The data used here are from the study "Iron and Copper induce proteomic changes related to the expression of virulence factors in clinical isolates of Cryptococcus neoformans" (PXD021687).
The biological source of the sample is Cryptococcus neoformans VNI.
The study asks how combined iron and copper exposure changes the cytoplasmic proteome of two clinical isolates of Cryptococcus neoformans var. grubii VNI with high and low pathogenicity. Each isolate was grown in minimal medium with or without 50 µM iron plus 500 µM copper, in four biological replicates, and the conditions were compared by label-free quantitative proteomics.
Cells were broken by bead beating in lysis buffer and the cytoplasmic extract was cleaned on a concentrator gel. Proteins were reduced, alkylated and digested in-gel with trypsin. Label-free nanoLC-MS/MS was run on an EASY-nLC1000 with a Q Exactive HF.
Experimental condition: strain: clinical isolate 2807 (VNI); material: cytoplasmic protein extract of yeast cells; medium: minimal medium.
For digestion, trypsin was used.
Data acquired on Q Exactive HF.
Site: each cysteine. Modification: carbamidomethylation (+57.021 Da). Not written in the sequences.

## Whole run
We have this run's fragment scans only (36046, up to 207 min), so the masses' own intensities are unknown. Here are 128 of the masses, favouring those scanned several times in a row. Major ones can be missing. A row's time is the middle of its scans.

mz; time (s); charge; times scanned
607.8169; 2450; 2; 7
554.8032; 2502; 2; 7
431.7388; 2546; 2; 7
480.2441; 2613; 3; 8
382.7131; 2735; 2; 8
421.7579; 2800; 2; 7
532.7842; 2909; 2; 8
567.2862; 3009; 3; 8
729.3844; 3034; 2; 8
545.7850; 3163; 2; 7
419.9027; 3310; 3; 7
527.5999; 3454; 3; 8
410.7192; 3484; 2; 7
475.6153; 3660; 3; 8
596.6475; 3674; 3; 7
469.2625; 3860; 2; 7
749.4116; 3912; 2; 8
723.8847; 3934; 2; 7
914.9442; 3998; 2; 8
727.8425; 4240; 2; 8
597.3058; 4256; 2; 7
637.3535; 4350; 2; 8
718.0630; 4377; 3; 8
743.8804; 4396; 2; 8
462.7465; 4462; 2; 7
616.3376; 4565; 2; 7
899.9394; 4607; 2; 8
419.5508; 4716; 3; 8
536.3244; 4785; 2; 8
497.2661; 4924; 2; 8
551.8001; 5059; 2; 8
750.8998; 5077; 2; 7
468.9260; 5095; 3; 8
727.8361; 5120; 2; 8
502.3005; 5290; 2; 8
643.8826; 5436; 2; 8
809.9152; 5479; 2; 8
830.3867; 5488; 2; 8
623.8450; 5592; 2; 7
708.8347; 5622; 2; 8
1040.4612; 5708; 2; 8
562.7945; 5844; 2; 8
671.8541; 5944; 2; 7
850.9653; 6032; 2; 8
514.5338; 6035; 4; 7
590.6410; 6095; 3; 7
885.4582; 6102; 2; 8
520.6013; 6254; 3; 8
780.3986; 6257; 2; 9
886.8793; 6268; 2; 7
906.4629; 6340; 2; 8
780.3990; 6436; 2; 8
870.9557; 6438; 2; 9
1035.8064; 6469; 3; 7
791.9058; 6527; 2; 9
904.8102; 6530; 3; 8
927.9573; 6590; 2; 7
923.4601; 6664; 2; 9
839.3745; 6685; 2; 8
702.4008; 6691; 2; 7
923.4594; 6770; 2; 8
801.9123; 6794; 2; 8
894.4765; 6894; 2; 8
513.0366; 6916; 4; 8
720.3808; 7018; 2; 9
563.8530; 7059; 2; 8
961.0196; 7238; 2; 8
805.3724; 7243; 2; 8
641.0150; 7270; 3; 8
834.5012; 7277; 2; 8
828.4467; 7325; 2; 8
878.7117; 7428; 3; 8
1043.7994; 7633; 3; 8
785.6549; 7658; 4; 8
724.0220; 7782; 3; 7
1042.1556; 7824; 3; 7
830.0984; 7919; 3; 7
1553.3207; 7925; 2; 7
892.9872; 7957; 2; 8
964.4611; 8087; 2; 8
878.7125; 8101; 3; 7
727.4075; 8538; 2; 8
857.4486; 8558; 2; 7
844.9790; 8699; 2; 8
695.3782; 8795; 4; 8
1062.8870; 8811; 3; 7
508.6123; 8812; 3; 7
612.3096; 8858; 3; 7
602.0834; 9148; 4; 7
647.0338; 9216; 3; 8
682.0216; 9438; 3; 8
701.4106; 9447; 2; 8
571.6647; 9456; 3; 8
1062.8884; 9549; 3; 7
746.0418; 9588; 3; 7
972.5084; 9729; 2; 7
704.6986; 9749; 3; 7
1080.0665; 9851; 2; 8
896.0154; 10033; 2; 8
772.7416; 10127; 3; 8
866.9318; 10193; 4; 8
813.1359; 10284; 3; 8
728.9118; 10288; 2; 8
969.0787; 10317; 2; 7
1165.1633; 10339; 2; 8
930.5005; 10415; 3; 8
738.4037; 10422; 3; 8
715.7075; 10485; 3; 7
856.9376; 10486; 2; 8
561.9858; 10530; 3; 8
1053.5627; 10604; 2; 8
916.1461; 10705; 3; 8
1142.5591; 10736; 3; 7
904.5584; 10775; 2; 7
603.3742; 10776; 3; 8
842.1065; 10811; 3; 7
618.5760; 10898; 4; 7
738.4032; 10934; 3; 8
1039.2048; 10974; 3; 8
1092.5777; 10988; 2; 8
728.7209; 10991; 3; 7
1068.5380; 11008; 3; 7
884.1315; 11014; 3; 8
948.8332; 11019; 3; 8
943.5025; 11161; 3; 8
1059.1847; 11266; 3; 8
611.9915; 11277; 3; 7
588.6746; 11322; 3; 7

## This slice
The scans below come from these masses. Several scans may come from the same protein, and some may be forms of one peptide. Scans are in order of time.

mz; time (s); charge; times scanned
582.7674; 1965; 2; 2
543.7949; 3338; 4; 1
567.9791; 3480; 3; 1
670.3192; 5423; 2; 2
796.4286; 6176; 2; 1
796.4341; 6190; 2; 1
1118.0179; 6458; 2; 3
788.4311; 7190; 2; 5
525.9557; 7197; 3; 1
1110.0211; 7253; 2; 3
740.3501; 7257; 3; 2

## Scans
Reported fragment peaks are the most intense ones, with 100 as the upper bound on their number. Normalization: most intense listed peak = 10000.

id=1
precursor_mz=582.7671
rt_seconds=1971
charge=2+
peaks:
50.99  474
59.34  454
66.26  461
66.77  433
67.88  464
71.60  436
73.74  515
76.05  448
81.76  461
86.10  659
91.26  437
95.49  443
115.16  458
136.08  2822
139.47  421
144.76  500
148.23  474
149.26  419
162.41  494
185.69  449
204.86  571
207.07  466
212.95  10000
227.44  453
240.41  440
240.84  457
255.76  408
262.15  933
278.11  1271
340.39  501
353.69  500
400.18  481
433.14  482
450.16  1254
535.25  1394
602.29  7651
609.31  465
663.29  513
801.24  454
Top candidate: YNDGIPQDSR
Confidence: probable
Close rivals: none found
Source protein: Voltage-gated potassium channel protein beta-2 subunit (CNAG_04209, J9VR76)
Fragment matches:
602.29 → y5
136.08 → immonium Y
278.11 → b2
450.16 → b4
262.15 → y2
86.10 → immonium L/I
433.14 → b4-NH3
400.18 → int NDGI

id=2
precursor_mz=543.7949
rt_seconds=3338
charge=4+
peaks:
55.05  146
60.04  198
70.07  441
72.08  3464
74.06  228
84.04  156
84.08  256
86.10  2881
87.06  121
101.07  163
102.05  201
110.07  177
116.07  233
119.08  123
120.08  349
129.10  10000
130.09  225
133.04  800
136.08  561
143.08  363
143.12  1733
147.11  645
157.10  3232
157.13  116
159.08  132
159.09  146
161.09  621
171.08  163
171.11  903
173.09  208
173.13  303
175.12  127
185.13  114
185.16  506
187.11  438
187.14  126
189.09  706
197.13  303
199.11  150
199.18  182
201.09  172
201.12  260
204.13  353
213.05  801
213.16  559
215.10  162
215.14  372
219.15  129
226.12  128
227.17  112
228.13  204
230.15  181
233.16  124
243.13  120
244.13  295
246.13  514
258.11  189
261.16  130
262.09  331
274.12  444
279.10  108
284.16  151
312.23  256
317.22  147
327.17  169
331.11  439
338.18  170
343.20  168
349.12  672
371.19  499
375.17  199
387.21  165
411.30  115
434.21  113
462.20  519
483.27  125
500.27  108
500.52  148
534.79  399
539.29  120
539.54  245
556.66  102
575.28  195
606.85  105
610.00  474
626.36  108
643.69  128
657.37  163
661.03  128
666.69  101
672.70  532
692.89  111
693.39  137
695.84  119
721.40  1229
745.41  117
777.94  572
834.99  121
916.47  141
Top candidate: GVSTCILGATKPEQIKENVK
Confidence: probable
Close rivals: none found
Source protein: Voltage-gated potassium channel protein beta-2 subunit (CNAG_04209, J9VR76)
Fragment matches:
129.10 → a2
72.08 → immonium V
157.10 → b2
86.10 → immonium L/I
143.12 → int LG-CO
721.40 → y13^2
171.11 → int LG
133.04 → immonium C(cam)
189.09 → int ST
349.12 → int STC
147.11 → y1
161.09 → int ST-CO
777.94 → y14^2
672.70 → y18^3
462.20 → int STCI
246.13 → int CI-CO
371.19 → int EQI
610.00 → y16^3
274.12 → int CI
70.07 → immonium P
331.11 → int STC-H2O
187.11 → int VS
262.09 → int TC
244.13 → b3
84.08 → immonium K-NH3
539.54 → precursor-NH3^4
74.06 → y1^2
130.09 → y1-NH3
173.09 → int AT
102.05 → immonium E
375.17 → int TCI
60.04 → immonium S
258.11 → int EQ
199.18 → int IL-CO
230.15 → int TK
327.17 → b4-H2O
343.20 → y3-NH3
387.21 → int CIL
657.37 → y11^2
101.07 → immonium Q
171.08 → int ST-H2O
84.04 → immonium E-H2O
693.39 → y12^2 iso1
643.69 → y17^3
226.12 → b3-H2O
87.06 → immonium N
539.29 → precursor-H2O^4
227.17 → int IL
692.89 → y12^2
606.85 → y10^2
556.66 → y15^3

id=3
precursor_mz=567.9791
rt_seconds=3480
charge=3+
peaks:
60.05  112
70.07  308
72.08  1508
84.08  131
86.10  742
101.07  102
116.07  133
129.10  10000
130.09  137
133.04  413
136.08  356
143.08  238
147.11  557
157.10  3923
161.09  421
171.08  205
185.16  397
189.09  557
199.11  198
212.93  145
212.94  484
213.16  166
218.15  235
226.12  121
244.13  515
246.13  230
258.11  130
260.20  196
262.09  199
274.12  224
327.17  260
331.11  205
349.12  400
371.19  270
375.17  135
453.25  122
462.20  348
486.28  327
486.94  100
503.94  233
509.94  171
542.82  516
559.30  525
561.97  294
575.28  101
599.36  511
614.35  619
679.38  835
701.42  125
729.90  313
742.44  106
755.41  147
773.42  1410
Against scan 2, the neutral mass is about 470.24 Da lighter. Recurring here: that scan's b2, b3 and y1. Moved by the same mass, divided by the ion's charge: that scan's y13^2 to 486.28 (y9^2 here), y14^2 to 542.82 (y10^2 here), y17^3 to 486.94 (y13^3 here).
Top candidate: GVSTCILGATKPEQIK
Confidence: confident
Close rivals: none found
Source protein: Voltage-gated potassium channel protein beta-2 subunit (CNAG_04209, J9VR76)
Fragment matches:
129.10 → a2
157.10 → b2
72.08 → immonium V
773.42 → y14^2
679.38 → y12^2
86.10 → immonium L/I
614.35 → y5
147.11 → y1
189.09 → int ST
542.82 → y10^2
244.13 → b3
599.36 → y11^2
161.09 → int ST-CO
133.04 → immonium C(cam)
349.12 → int STC
462.20 → int STCI
486.28 → y9^2
729.90 → y13^2
70.07 → immonium P
561.97 → precursor-H2O^3
371.19 → int EQI
327.17 → b4-H2O
246.13 → int CI-CO
274.12 → int CI
171.08 → int ST-H2O
331.11 → int STC-H2O
262.09 → int TC
260.20 → y2
130.09 → y1-NH3
375.17 → int TCI
84.08 → immonium K-NH3
258.11 → int EQ
226.12 → b3-H2O
60.05 → immonium S
742.44 → y6
101.07 → immonium Q
486.94 → y13^3

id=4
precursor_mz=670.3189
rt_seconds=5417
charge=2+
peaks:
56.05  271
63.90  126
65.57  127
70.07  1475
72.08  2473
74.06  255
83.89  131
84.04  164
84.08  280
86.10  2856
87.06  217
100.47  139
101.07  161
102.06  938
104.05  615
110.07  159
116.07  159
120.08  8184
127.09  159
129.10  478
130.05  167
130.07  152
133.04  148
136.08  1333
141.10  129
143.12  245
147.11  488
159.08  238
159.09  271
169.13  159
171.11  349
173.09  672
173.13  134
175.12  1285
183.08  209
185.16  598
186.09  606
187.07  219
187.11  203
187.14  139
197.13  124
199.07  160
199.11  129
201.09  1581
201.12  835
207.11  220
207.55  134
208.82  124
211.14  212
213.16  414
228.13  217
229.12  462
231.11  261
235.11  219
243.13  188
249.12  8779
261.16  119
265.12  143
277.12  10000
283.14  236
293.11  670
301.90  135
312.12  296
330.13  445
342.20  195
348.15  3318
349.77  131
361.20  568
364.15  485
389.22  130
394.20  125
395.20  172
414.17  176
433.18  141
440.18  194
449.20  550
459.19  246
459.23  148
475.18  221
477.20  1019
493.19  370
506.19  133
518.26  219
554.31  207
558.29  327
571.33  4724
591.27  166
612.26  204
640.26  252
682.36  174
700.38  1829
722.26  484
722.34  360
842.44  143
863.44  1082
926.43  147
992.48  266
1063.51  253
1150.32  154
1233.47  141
Top candidate: FEAEYEPLWR
Confidence: confident
Close rivals: none found
Source protein: Voltage-gated potassium channel protein beta-2 subunit (CNAG_04209, J9VR76)
Fragment matches:
277.12 → b2
249.12 → a2
120.08 → immonium F
571.33 → y4
348.15 → b3
86.10 → immonium L/I
700.38 → y5
201.09 → int EA
70.07 → immonium P
136.08 → immonium Y
175.12 → y1
863.44 → y6
477.20 → b4
102.06 → immonium E
173.09 → int EA-CO
293.11 → int EY
361.20 → y2
449.20 → a4
364.15 → int AEY
330.13 → int EAE
493.19 → int EAEY
312.12 → int EAE-H2O
159.09 → immonium W
992.48 → y7
1063.51 → y8
640.26 → b5
459.19 → b4-H2O
211.14 → int PL
183.08 → int EA-H2O
554.31 → y4-NH3
612.26 → a5
682.36 → y5-H2O
84.04 → immonium E-H2O
265.12 → int EY-CO

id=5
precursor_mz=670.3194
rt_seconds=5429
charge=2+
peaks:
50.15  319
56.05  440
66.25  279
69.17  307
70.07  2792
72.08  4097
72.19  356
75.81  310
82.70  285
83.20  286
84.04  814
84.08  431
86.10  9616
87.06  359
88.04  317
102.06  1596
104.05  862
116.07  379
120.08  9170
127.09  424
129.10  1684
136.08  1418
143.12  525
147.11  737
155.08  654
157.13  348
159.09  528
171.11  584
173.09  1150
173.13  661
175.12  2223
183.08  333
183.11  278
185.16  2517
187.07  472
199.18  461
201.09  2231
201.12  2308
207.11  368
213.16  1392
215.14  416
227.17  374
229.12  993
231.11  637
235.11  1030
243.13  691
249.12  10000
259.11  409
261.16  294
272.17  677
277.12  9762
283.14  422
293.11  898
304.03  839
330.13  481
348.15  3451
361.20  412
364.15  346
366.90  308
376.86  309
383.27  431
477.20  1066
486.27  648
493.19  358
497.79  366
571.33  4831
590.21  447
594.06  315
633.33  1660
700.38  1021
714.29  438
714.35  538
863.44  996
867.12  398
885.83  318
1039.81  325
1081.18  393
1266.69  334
The same precursor as scan 4 and at about the same time. Shared peaks include that scan's b2, b3, b4, y1, y2, y4, y5 and y6.
Top candidate: FEAEYEPLWR
Confidence: confident
Close rivals: none found
Source protein: Voltage-gated potassium channel protein beta-2 subunit (CNAG_04209, J9VR76)
Fragment matches:
249.12 → a2
277.12 → b2
86.10 → immonium L/I
120.08 → immonium F
571.33 → y4
348.15 → b3
70.07 → immonium P
201.09 → int EA
175.12 → y1
102.06 → immonium E
136.08 → immonium Y
173.09 → int EA-CO
477.20 → b4
700.38 → y5
863.44 → y6
293.11 → int EY
84.04 → immonium E-H2O
159.09 → immonium W
330.13 → int EAE
361.20 → y2
259.11 → b2-H2O
493.19 → int EAEY
364.15 → int AEY
183.08 → int EA-H2O

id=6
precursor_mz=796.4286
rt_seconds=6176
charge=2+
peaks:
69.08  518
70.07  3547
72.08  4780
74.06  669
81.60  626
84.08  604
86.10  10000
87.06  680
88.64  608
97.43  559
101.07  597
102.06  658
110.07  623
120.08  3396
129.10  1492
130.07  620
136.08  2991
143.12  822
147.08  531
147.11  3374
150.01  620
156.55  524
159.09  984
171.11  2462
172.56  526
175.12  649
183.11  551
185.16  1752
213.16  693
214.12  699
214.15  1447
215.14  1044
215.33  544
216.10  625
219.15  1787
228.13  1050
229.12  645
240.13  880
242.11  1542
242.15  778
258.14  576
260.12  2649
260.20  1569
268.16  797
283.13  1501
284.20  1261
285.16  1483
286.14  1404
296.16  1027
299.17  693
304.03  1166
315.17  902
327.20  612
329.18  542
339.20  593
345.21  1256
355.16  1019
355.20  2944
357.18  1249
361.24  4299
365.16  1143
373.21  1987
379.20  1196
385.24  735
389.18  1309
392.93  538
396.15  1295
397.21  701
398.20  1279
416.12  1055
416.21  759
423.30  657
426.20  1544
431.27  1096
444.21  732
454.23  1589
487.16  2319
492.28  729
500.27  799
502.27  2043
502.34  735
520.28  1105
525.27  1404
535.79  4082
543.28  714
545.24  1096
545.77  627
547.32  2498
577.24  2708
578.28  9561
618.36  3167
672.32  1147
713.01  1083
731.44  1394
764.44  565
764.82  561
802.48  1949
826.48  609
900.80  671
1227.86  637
Top candidate: LGGSM[Oxidation]TNLALAWTLK
Confidence: confident
Close rivals: none found
Source protein: Voltage-gated potassium channel protein beta-2 subunit (CNAG_04209, J9VR76)
Fragment matches:
86.10 → immonium L/I
361.24 → y3
147.11 → y1
618.36 → y5
547.32 → y4
171.11 → b2
802.48 → y7
260.20 → y2
129.10 → y1-H2O
731.44 → y6
398.20 → b5-CH4SO
545.24 → b6-H2O
228.13 → b3
159.09 → immonium W
315.17 → b4
143.12 → a2
299.17 → int NLA
87.06 → immonium N
74.06 → immonium T
84.08 → immonium K-NH3
329.18 → int TNL

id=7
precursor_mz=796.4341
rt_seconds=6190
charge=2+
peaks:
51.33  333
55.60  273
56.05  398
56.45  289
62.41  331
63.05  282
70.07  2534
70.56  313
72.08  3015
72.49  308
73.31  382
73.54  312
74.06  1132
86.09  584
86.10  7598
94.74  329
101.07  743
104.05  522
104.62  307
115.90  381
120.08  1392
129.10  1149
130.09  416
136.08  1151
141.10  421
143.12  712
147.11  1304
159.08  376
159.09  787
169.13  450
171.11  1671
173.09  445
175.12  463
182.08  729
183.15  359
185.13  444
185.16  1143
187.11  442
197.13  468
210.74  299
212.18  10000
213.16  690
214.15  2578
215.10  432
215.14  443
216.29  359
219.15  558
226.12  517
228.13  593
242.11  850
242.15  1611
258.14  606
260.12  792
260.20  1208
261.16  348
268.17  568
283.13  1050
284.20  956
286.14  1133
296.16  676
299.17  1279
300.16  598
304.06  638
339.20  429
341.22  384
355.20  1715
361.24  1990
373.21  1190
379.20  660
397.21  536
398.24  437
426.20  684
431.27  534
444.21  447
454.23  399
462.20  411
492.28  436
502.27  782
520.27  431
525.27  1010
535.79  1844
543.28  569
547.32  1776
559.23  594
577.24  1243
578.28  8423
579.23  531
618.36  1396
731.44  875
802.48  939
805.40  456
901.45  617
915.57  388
Same precursor as scan 6 and at about the same time. The peaks in common include scan 6's b3, y1, y2, y3, y4, y5, y6 and y7.
Top candidate: LGGSM[Oxidation]TNLALAWTLK
Confidence: probable
Close rivals: none found
Source protein: Voltage-gated potassium channel protein beta-2 subunit (CNAG_04209, J9VR76)
Fragment matches:
86.10 → immonium L/I
361.24 → y3
547.32 → y4
171.11 → b2
618.36 → y5
147.11 → y1
299.17 → int NLA
260.20 → y2
129.10 → y1-H2O
74.06 → immonium T
802.48 → y7
731.44 → y6
159.09 → immonium W
143.12 → a2
228.13 → b3
104.05 → immonium M
130.09 → y1-NH3
462.20 → b5
915.57 → y8

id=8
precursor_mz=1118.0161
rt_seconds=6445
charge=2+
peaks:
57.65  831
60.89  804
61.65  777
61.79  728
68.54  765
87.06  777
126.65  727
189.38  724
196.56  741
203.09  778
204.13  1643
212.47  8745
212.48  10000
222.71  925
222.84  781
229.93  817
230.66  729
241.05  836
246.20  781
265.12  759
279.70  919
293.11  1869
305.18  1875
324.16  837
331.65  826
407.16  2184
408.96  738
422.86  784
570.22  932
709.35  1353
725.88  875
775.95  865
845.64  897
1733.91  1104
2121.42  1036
Top candidate: YENYGSTIWSPLDSGM[Oxidation]LTGK
Confidence: probable
Close rivals: none found
Source protein: Voltage-gated potassium channel protein beta-2 subunit (CNAG_04209, J9VR76)
Fragment matches:
407.16 → b3
305.18 → y3
293.11 → b2
204.13 → y2
709.35 → y7
570.22 → b4
87.06 → immonium N
265.12 → a2

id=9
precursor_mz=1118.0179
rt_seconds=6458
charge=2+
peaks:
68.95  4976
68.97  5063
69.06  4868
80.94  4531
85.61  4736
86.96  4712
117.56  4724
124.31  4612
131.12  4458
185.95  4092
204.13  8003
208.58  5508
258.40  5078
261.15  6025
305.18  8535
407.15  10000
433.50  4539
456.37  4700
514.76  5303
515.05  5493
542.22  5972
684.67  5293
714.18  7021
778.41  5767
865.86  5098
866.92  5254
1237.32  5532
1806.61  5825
The same precursor as scan 8 and at about the same time. Recurring here: that scan's b3, y2 and y3.
Top candidate: YENYGSTIWSPLDSGM[Oxidation]LTGK
Confidence: possible
Close rivals: none found
Source protein: Voltage-gated potassium channel protein beta-2 subunit (CNAG_04209, J9VR76), if the peptide is right
Fragment matches:
407.15 → b3
305.18 → y3
204.13 → y2

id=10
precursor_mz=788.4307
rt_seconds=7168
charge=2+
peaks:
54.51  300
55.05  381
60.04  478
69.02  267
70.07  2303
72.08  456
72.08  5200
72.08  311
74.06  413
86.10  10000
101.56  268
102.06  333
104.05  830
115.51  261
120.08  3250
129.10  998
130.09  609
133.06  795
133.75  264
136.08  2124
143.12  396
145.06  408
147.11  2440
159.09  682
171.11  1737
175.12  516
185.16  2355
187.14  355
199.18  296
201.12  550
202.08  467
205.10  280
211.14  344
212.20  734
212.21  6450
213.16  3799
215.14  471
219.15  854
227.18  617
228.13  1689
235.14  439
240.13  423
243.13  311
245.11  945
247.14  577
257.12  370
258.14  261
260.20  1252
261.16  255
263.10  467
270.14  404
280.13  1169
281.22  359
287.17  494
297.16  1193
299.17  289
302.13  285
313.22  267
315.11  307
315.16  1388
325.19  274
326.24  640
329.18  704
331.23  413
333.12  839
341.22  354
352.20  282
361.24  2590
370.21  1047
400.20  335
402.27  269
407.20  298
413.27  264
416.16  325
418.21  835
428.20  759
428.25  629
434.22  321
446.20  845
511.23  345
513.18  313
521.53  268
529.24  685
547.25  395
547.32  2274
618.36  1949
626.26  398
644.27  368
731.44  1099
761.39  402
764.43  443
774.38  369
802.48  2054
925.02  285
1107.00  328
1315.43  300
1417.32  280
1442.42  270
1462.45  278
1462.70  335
Compared with scan 6, this peptide measures about 16.00 Da lighter. Shared peaks include that scan's b4, y1, y2, y3, y4, y5, y6 and y7.
Top candidate: LGGSMTNLALAWTLK
Confidence: confident
Close rivals: none found
Source protein: Voltage-gated potassium channel protein beta-2 subunit (CNAG_04209, J9VR76)
Fragment matches:
86.10 → immonium L/I
361.24 → y3
147.11 → y1
547.32 → y4
802.48 → y7
618.36 → y5
171.11 → b2
228.13 → b3
315.16 → b4
260.20 → y2
297.16 → b4-H2O
731.44 → y6
129.10 → y1-H2O
446.20 → b5
333.12 → int GGSM
418.21 → a5
104.05 → immonium M
428.20 → b5-H2O
329.18 → int TNL
529.24 → b6-H2O
159.09 → immonium W
130.09 → y1-NH3
287.17 → a4
60.04 → immonium S
202.08 → int GGS
74.06 → immonium T
143.12 → a2
547.25 → b6
774.38 → b8
644.27 → b7-NH3
299.17 → int NLA

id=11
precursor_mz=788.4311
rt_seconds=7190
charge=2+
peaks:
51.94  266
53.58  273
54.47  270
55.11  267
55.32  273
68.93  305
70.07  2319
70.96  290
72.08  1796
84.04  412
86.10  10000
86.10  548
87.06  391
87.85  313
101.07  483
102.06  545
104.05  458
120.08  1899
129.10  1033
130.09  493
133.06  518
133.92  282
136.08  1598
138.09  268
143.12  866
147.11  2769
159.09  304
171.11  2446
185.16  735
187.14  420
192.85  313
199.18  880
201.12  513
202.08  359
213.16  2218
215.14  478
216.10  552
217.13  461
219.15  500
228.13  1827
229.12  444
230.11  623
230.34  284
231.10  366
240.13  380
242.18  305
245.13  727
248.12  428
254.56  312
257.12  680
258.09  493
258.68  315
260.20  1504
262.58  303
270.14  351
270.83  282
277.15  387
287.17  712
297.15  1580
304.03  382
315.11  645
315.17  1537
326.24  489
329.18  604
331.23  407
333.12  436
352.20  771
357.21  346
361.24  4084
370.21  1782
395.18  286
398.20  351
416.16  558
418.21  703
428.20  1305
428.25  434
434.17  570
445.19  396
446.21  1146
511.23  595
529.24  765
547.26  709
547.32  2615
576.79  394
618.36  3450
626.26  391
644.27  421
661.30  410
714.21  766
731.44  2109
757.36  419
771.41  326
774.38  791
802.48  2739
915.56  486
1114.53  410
Same precursor as scan 10 and at about the same time. Recurring here: that scan's b8, y1, y2, y3, y4, y5, y6 and y7.
Top candidate: LGGSMTNLALAWTLK
Confidence: confident
Close rivals: none found
Source protein: Voltage-gated potassium channel protein beta-2 subunit (CNAG_04209, J9VR76)
Fragment matches:
86.10 → immonium L/I
361.24 → y3
618.36 → y5
147.11 → y1
802.48 → y7
547.32 → y4
171.11 → b2
731.44 → y6
228.13 → b3
297.15 → b4-H2O
315.17 → b4
260.20 → y2
428.20 → b5-H2O
446.21 → b5
129.10 → y1-H2O
143.12 → a2
774.38 → b8
529.24 → b6-H2O
287.17 → a4
547.26 → b6
418.21 → a5
329.18 → int TNL
434.17 → int SMTN
216.10 → int TN
130.09 → y1-NH3
915.56 → y8
215.14 → int TL
104.05 → immonium M
333.12 → int GGSM
644.27 → b7-NH3
187.14 → int TL-CO
757.36 → b8-NH3
661.30 → b7
87.06 → immonium N
202.08 → int GGS
242.18 → y2-H2O
159.09 → immonium W

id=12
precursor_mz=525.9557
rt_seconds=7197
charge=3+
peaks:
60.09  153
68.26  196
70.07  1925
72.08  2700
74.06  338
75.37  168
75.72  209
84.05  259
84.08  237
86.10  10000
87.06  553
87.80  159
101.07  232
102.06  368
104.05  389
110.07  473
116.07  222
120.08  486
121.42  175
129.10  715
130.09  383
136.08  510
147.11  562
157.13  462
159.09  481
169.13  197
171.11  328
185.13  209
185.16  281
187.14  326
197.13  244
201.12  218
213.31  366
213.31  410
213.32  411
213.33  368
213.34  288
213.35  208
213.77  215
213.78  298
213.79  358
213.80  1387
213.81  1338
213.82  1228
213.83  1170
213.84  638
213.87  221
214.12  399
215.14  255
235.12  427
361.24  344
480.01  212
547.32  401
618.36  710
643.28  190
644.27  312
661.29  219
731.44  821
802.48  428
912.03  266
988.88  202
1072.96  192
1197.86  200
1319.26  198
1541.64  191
Same neutral mass as scan 10, in a different charge state and at about the same time. Shared peaks include that scan's b2, y1, y3, y4, y5, y6 and y7.
Top candidate: LGGSMTNLALAWTLK
Confidence: confident
Close rivals: none found
Source protein: Voltage-gated potassium channel protein beta-2 subunit (CNAG_04209, J9VR76)
Fragment matches:
86.10 → immonium L/I
731.44 → y6
129.10 → y1-H2O
618.36 → y5
147.11 → y1
87.06 → immonium N
159.09 → immonium W
157.13 → int LA-CO
802.48 → y7
547.32 → y4
104.05 → immonium M
130.09 → y1-NH3
361.24 → y3
74.06 → y1^2
171.11 → b2
187.14 → int TL-CO
644.27 → b7-NH3
215.14 → int TL
197.13 → int TL-H2O
84.08 → immonium K-NH3
661.29 → b7
185.13 → int LA
643.28 → b7-H2O

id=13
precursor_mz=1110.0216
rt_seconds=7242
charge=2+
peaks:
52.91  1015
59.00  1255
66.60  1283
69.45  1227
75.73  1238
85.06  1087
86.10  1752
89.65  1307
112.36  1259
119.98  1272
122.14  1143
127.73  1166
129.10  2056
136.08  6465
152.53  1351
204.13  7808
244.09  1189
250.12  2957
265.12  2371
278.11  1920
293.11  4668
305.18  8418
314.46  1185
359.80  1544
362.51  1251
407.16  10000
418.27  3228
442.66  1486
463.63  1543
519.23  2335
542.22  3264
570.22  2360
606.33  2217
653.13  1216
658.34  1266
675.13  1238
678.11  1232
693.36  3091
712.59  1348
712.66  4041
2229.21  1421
Against scan 8, the neutral mass is about 15.99 Da lighter. The peaks in common include that scan's b2, b3, b4, y2 and y3. Shifted by that mass: scan 8's y7 to 693.36.
Top candidate: YENYGSTIWSPLDSGMLTGK
Confidence: probable
Close rivals: none found
Source protein: Voltage-gated potassium channel protein beta-2 subunit (CNAG_04209, J9VR76)
Fragment matches:
407.16 → b3
305.18 → y3
204.13 → y2
136.08 → immonium Y
293.11 → b2
542.22 → a4
418.27 → y4
693.36 → y7
250.12 → int NY-CO
265.12 → a2
570.22 → b4
606.33 → y6
129.10 → y1-H2O
278.11 → int NY
86.10 → immonium L/I
244.09 → int EN

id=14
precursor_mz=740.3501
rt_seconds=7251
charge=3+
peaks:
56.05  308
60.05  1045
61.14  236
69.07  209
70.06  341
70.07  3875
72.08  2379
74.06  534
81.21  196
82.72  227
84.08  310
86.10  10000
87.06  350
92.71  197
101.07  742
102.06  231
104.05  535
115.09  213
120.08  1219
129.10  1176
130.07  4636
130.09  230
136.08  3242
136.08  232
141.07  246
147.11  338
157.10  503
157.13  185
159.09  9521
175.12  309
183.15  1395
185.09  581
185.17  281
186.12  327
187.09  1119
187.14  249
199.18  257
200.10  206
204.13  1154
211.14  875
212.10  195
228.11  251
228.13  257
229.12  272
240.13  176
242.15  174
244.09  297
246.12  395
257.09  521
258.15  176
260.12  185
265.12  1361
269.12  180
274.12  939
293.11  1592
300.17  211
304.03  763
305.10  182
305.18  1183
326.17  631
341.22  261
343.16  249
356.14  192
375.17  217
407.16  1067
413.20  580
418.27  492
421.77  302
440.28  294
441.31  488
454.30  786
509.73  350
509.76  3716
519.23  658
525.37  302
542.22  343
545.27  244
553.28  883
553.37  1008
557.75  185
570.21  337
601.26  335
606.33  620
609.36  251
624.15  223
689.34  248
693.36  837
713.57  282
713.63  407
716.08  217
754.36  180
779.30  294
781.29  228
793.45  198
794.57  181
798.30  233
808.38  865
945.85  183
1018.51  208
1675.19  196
The same neutral mass as scan 13, in a different charge state and at about the same time. Shared peaks include that scan's b2, b3, b4, y2, y3, y4, y6 and y7.
Top candidate: YENYGSTIWSPLDSGMLTGK
Confidence: confident
Close rivals: none found
Source protein: Voltage-gated potassium channel protein beta-2 subunit (CNAG_04209, J9VR76)
Fragment matches:
86.10 → immonium L/I
159.09 → immonium W
70.07 → immonium P
509.76 → y10^2
136.08 → immonium Y
293.11 → b2
183.15 → int PL-CO
265.12 → a2
305.18 → y3
129.10 → y1-H2O
204.13 → y2
407.16 → b3
60.05 → immonium S
274.12 → int WS
553.28 → y11^2
211.14 → int PL
808.38 → y8
693.36 → y7
326.17 → int PLD
606.33 → y6
185.09 → int SP
413.20 → int SPLD
104.05 → immonium M
74.06 → y1^2
157.10 → int SP-CO
418.27 → y4
246.12 → int WS-CO
87.06 → immonium N
542.22 → a4
147.11 → y1
570.21 → b4
601.26 → int PLDSGM
186.12 → y2-H2O
84.08 → immonium K-NH3
244.09 → int EN
229.12 → int LD
798.30 → b7-NH3
102.06 → immonium E
130.09 → y1-NH3
300.17 → int IW
1018.51 → y10

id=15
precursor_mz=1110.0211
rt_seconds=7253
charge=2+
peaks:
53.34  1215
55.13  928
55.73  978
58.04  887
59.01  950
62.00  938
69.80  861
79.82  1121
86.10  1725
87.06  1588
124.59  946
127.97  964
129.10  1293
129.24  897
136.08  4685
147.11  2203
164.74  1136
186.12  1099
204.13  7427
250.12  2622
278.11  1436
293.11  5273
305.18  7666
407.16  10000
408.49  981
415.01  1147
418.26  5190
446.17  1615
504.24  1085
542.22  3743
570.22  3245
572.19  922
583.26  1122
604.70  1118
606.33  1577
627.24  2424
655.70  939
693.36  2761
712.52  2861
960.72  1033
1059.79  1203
Same neutral mass as scan 14, in a different charge state and at about the same time. Shared peaks include that scan's b3, b4, y1, y2, y3, y4, y6 and y7.
Top candidate: YENYGSTIWSPLDSGMLTGK
Confidence: confident
Close rivals: none found
Source protein: Voltage-gated potassium channel protein beta-2 subunit (CNAG_04209, J9VR76)
Fragment matches:
407.16 → b3
305.18 → y3
204.13 → y2
293.11 → b2
418.26 → y4
136.08 → immonium Y
542.22 → a4
570.22 → b4
693.36 → y7
250.12 → int NY-CO
627.24 → b5
147.11 → y1
86.10 → immonium L/I
87.06 → immonium N
606.33 → y6
278.11 → int NY
129.10 → y1-H2O
186.12 → y2-H2O

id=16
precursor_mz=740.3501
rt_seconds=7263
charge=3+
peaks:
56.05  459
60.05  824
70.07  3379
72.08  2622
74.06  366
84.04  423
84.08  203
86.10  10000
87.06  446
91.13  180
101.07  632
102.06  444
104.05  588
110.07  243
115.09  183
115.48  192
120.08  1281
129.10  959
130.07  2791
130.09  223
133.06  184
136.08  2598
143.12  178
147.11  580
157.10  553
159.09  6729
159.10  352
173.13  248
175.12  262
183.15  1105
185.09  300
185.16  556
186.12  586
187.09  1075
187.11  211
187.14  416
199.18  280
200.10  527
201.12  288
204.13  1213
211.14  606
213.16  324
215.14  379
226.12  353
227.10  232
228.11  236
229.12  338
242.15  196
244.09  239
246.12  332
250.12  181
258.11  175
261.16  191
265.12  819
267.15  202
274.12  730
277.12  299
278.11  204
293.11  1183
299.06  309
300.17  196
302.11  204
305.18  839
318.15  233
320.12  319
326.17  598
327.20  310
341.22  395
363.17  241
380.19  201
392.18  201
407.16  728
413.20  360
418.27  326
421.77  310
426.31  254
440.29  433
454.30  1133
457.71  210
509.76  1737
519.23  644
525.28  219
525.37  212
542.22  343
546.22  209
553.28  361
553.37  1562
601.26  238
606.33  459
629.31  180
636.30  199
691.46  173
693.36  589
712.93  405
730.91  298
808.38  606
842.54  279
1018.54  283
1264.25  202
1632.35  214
Same precursor as scan 14 and at about the same time. Shared peaks include that scan's y2, y3, y4, y6, y7, y8, y10^2 and y11^2.
Top candidate: YENYGSTIWSPLDSGMLTGK
Confidence: confident
Close rivals: none found
Source protein: Voltage-gated potassium channel protein beta-2 subunit (CNAG_04209, J9VR76)
Fragment matches:
86.10 → immonium L/I
159.09 → immonium W
70.07 → immonium P
136.08 → immonium Y
509.76 → y10^2
204.13 → y2
293.11 → b2
183.15 → int PL-CO
129.10 → y1-H2O
305.18 → y3
60.05 → immonium S
265.12 → a2
274.12 → int WS
407.16 → b3
211.14 → int PL
808.38 → y8
326.17 → int PLD
693.36 → y7
104.05 → immonium M
186.12 → y2-H2O
147.11 → y1
157.10 → int SP-CO
606.33 → y6
87.06 → immonium N
102.06 → immonium E
84.04 → immonium E-H2O
187.14 → int TI-CO
215.14 → int TI
74.06 → y1^2
553.28 → y11^2
413.20 → int SPLD
229.12 → int LD
246.12 → int WS-CO
418.27 → y4
185.09 → int SP
201.12 → y4-NH3^2
244.09 → int EN
601.26 → int PLDSGM
130.09 → y1-NH3
187.11 → y2-NH3
278.11 → int NY
84.08 → immonium K-NH3
300.17 → int IW
250.12 → int NY-CO

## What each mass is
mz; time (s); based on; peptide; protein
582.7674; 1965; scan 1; YNDGIPQDSR; Voltage-gated potassium channel protein beta-2 subunit (J9VR76)
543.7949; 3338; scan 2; GVSTCILGATKPEQIKENVK; Voltage-gated potassium channel protein beta-2 subunit (J9VR76)
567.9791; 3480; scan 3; GVSTCILGATKPEQIK; Voltage-gated potassium channel protein beta-2 subunit (J9VR76)
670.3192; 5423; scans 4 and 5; FEAEYEPLWR; Voltage-gated potassium channel protein beta-2 subunit (J9VR76)
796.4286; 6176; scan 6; LGGSM[Oxidation]TNLALAWTLK; Voltage-gated potassium channel protein beta-2 subunit (J9VR76)
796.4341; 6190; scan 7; LGGSM[Oxidation]TNLALAWTLK; Voltage-gated potassium channel protein beta-2 subunit (J9VR76)
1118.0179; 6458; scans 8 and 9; YENYGSTIWSPLDSGM[Oxidation]LTGK; Voltage-gated potassium channel protein beta-2 subunit (J9VR76)
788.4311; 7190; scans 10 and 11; LGGSMTNLALAWTLK; Voltage-gated potassium channel protein beta-2 subunit (J9VR76)
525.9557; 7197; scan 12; LGGSMTNLALAWTLK; Voltage-gated potassium channel protein beta-2 subunit (J9VR76)
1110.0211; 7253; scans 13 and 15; YENYGSTIWSPLDSGMLTGK; Voltage-gated potassium channel protein beta-2 subunit (J9VR76)
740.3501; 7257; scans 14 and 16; YENYGSTIWSPLDSGMLTGK; Voltage-gated potassium channel protein beta-2 subunit (J9VR76)

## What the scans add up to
- Scans 1, 2, 3, 4, 5, 6, 7, 8, 10, 11, 12, 13, 14, 15 and 16: 6 peptides of Voltage-gated potassium channel protein beta-2 subunit (CNAG_04209, J9VR76). These scans cover residues 202-241, 279-293 and 296-315 of its 355 residues. Scan 9 may belong here too.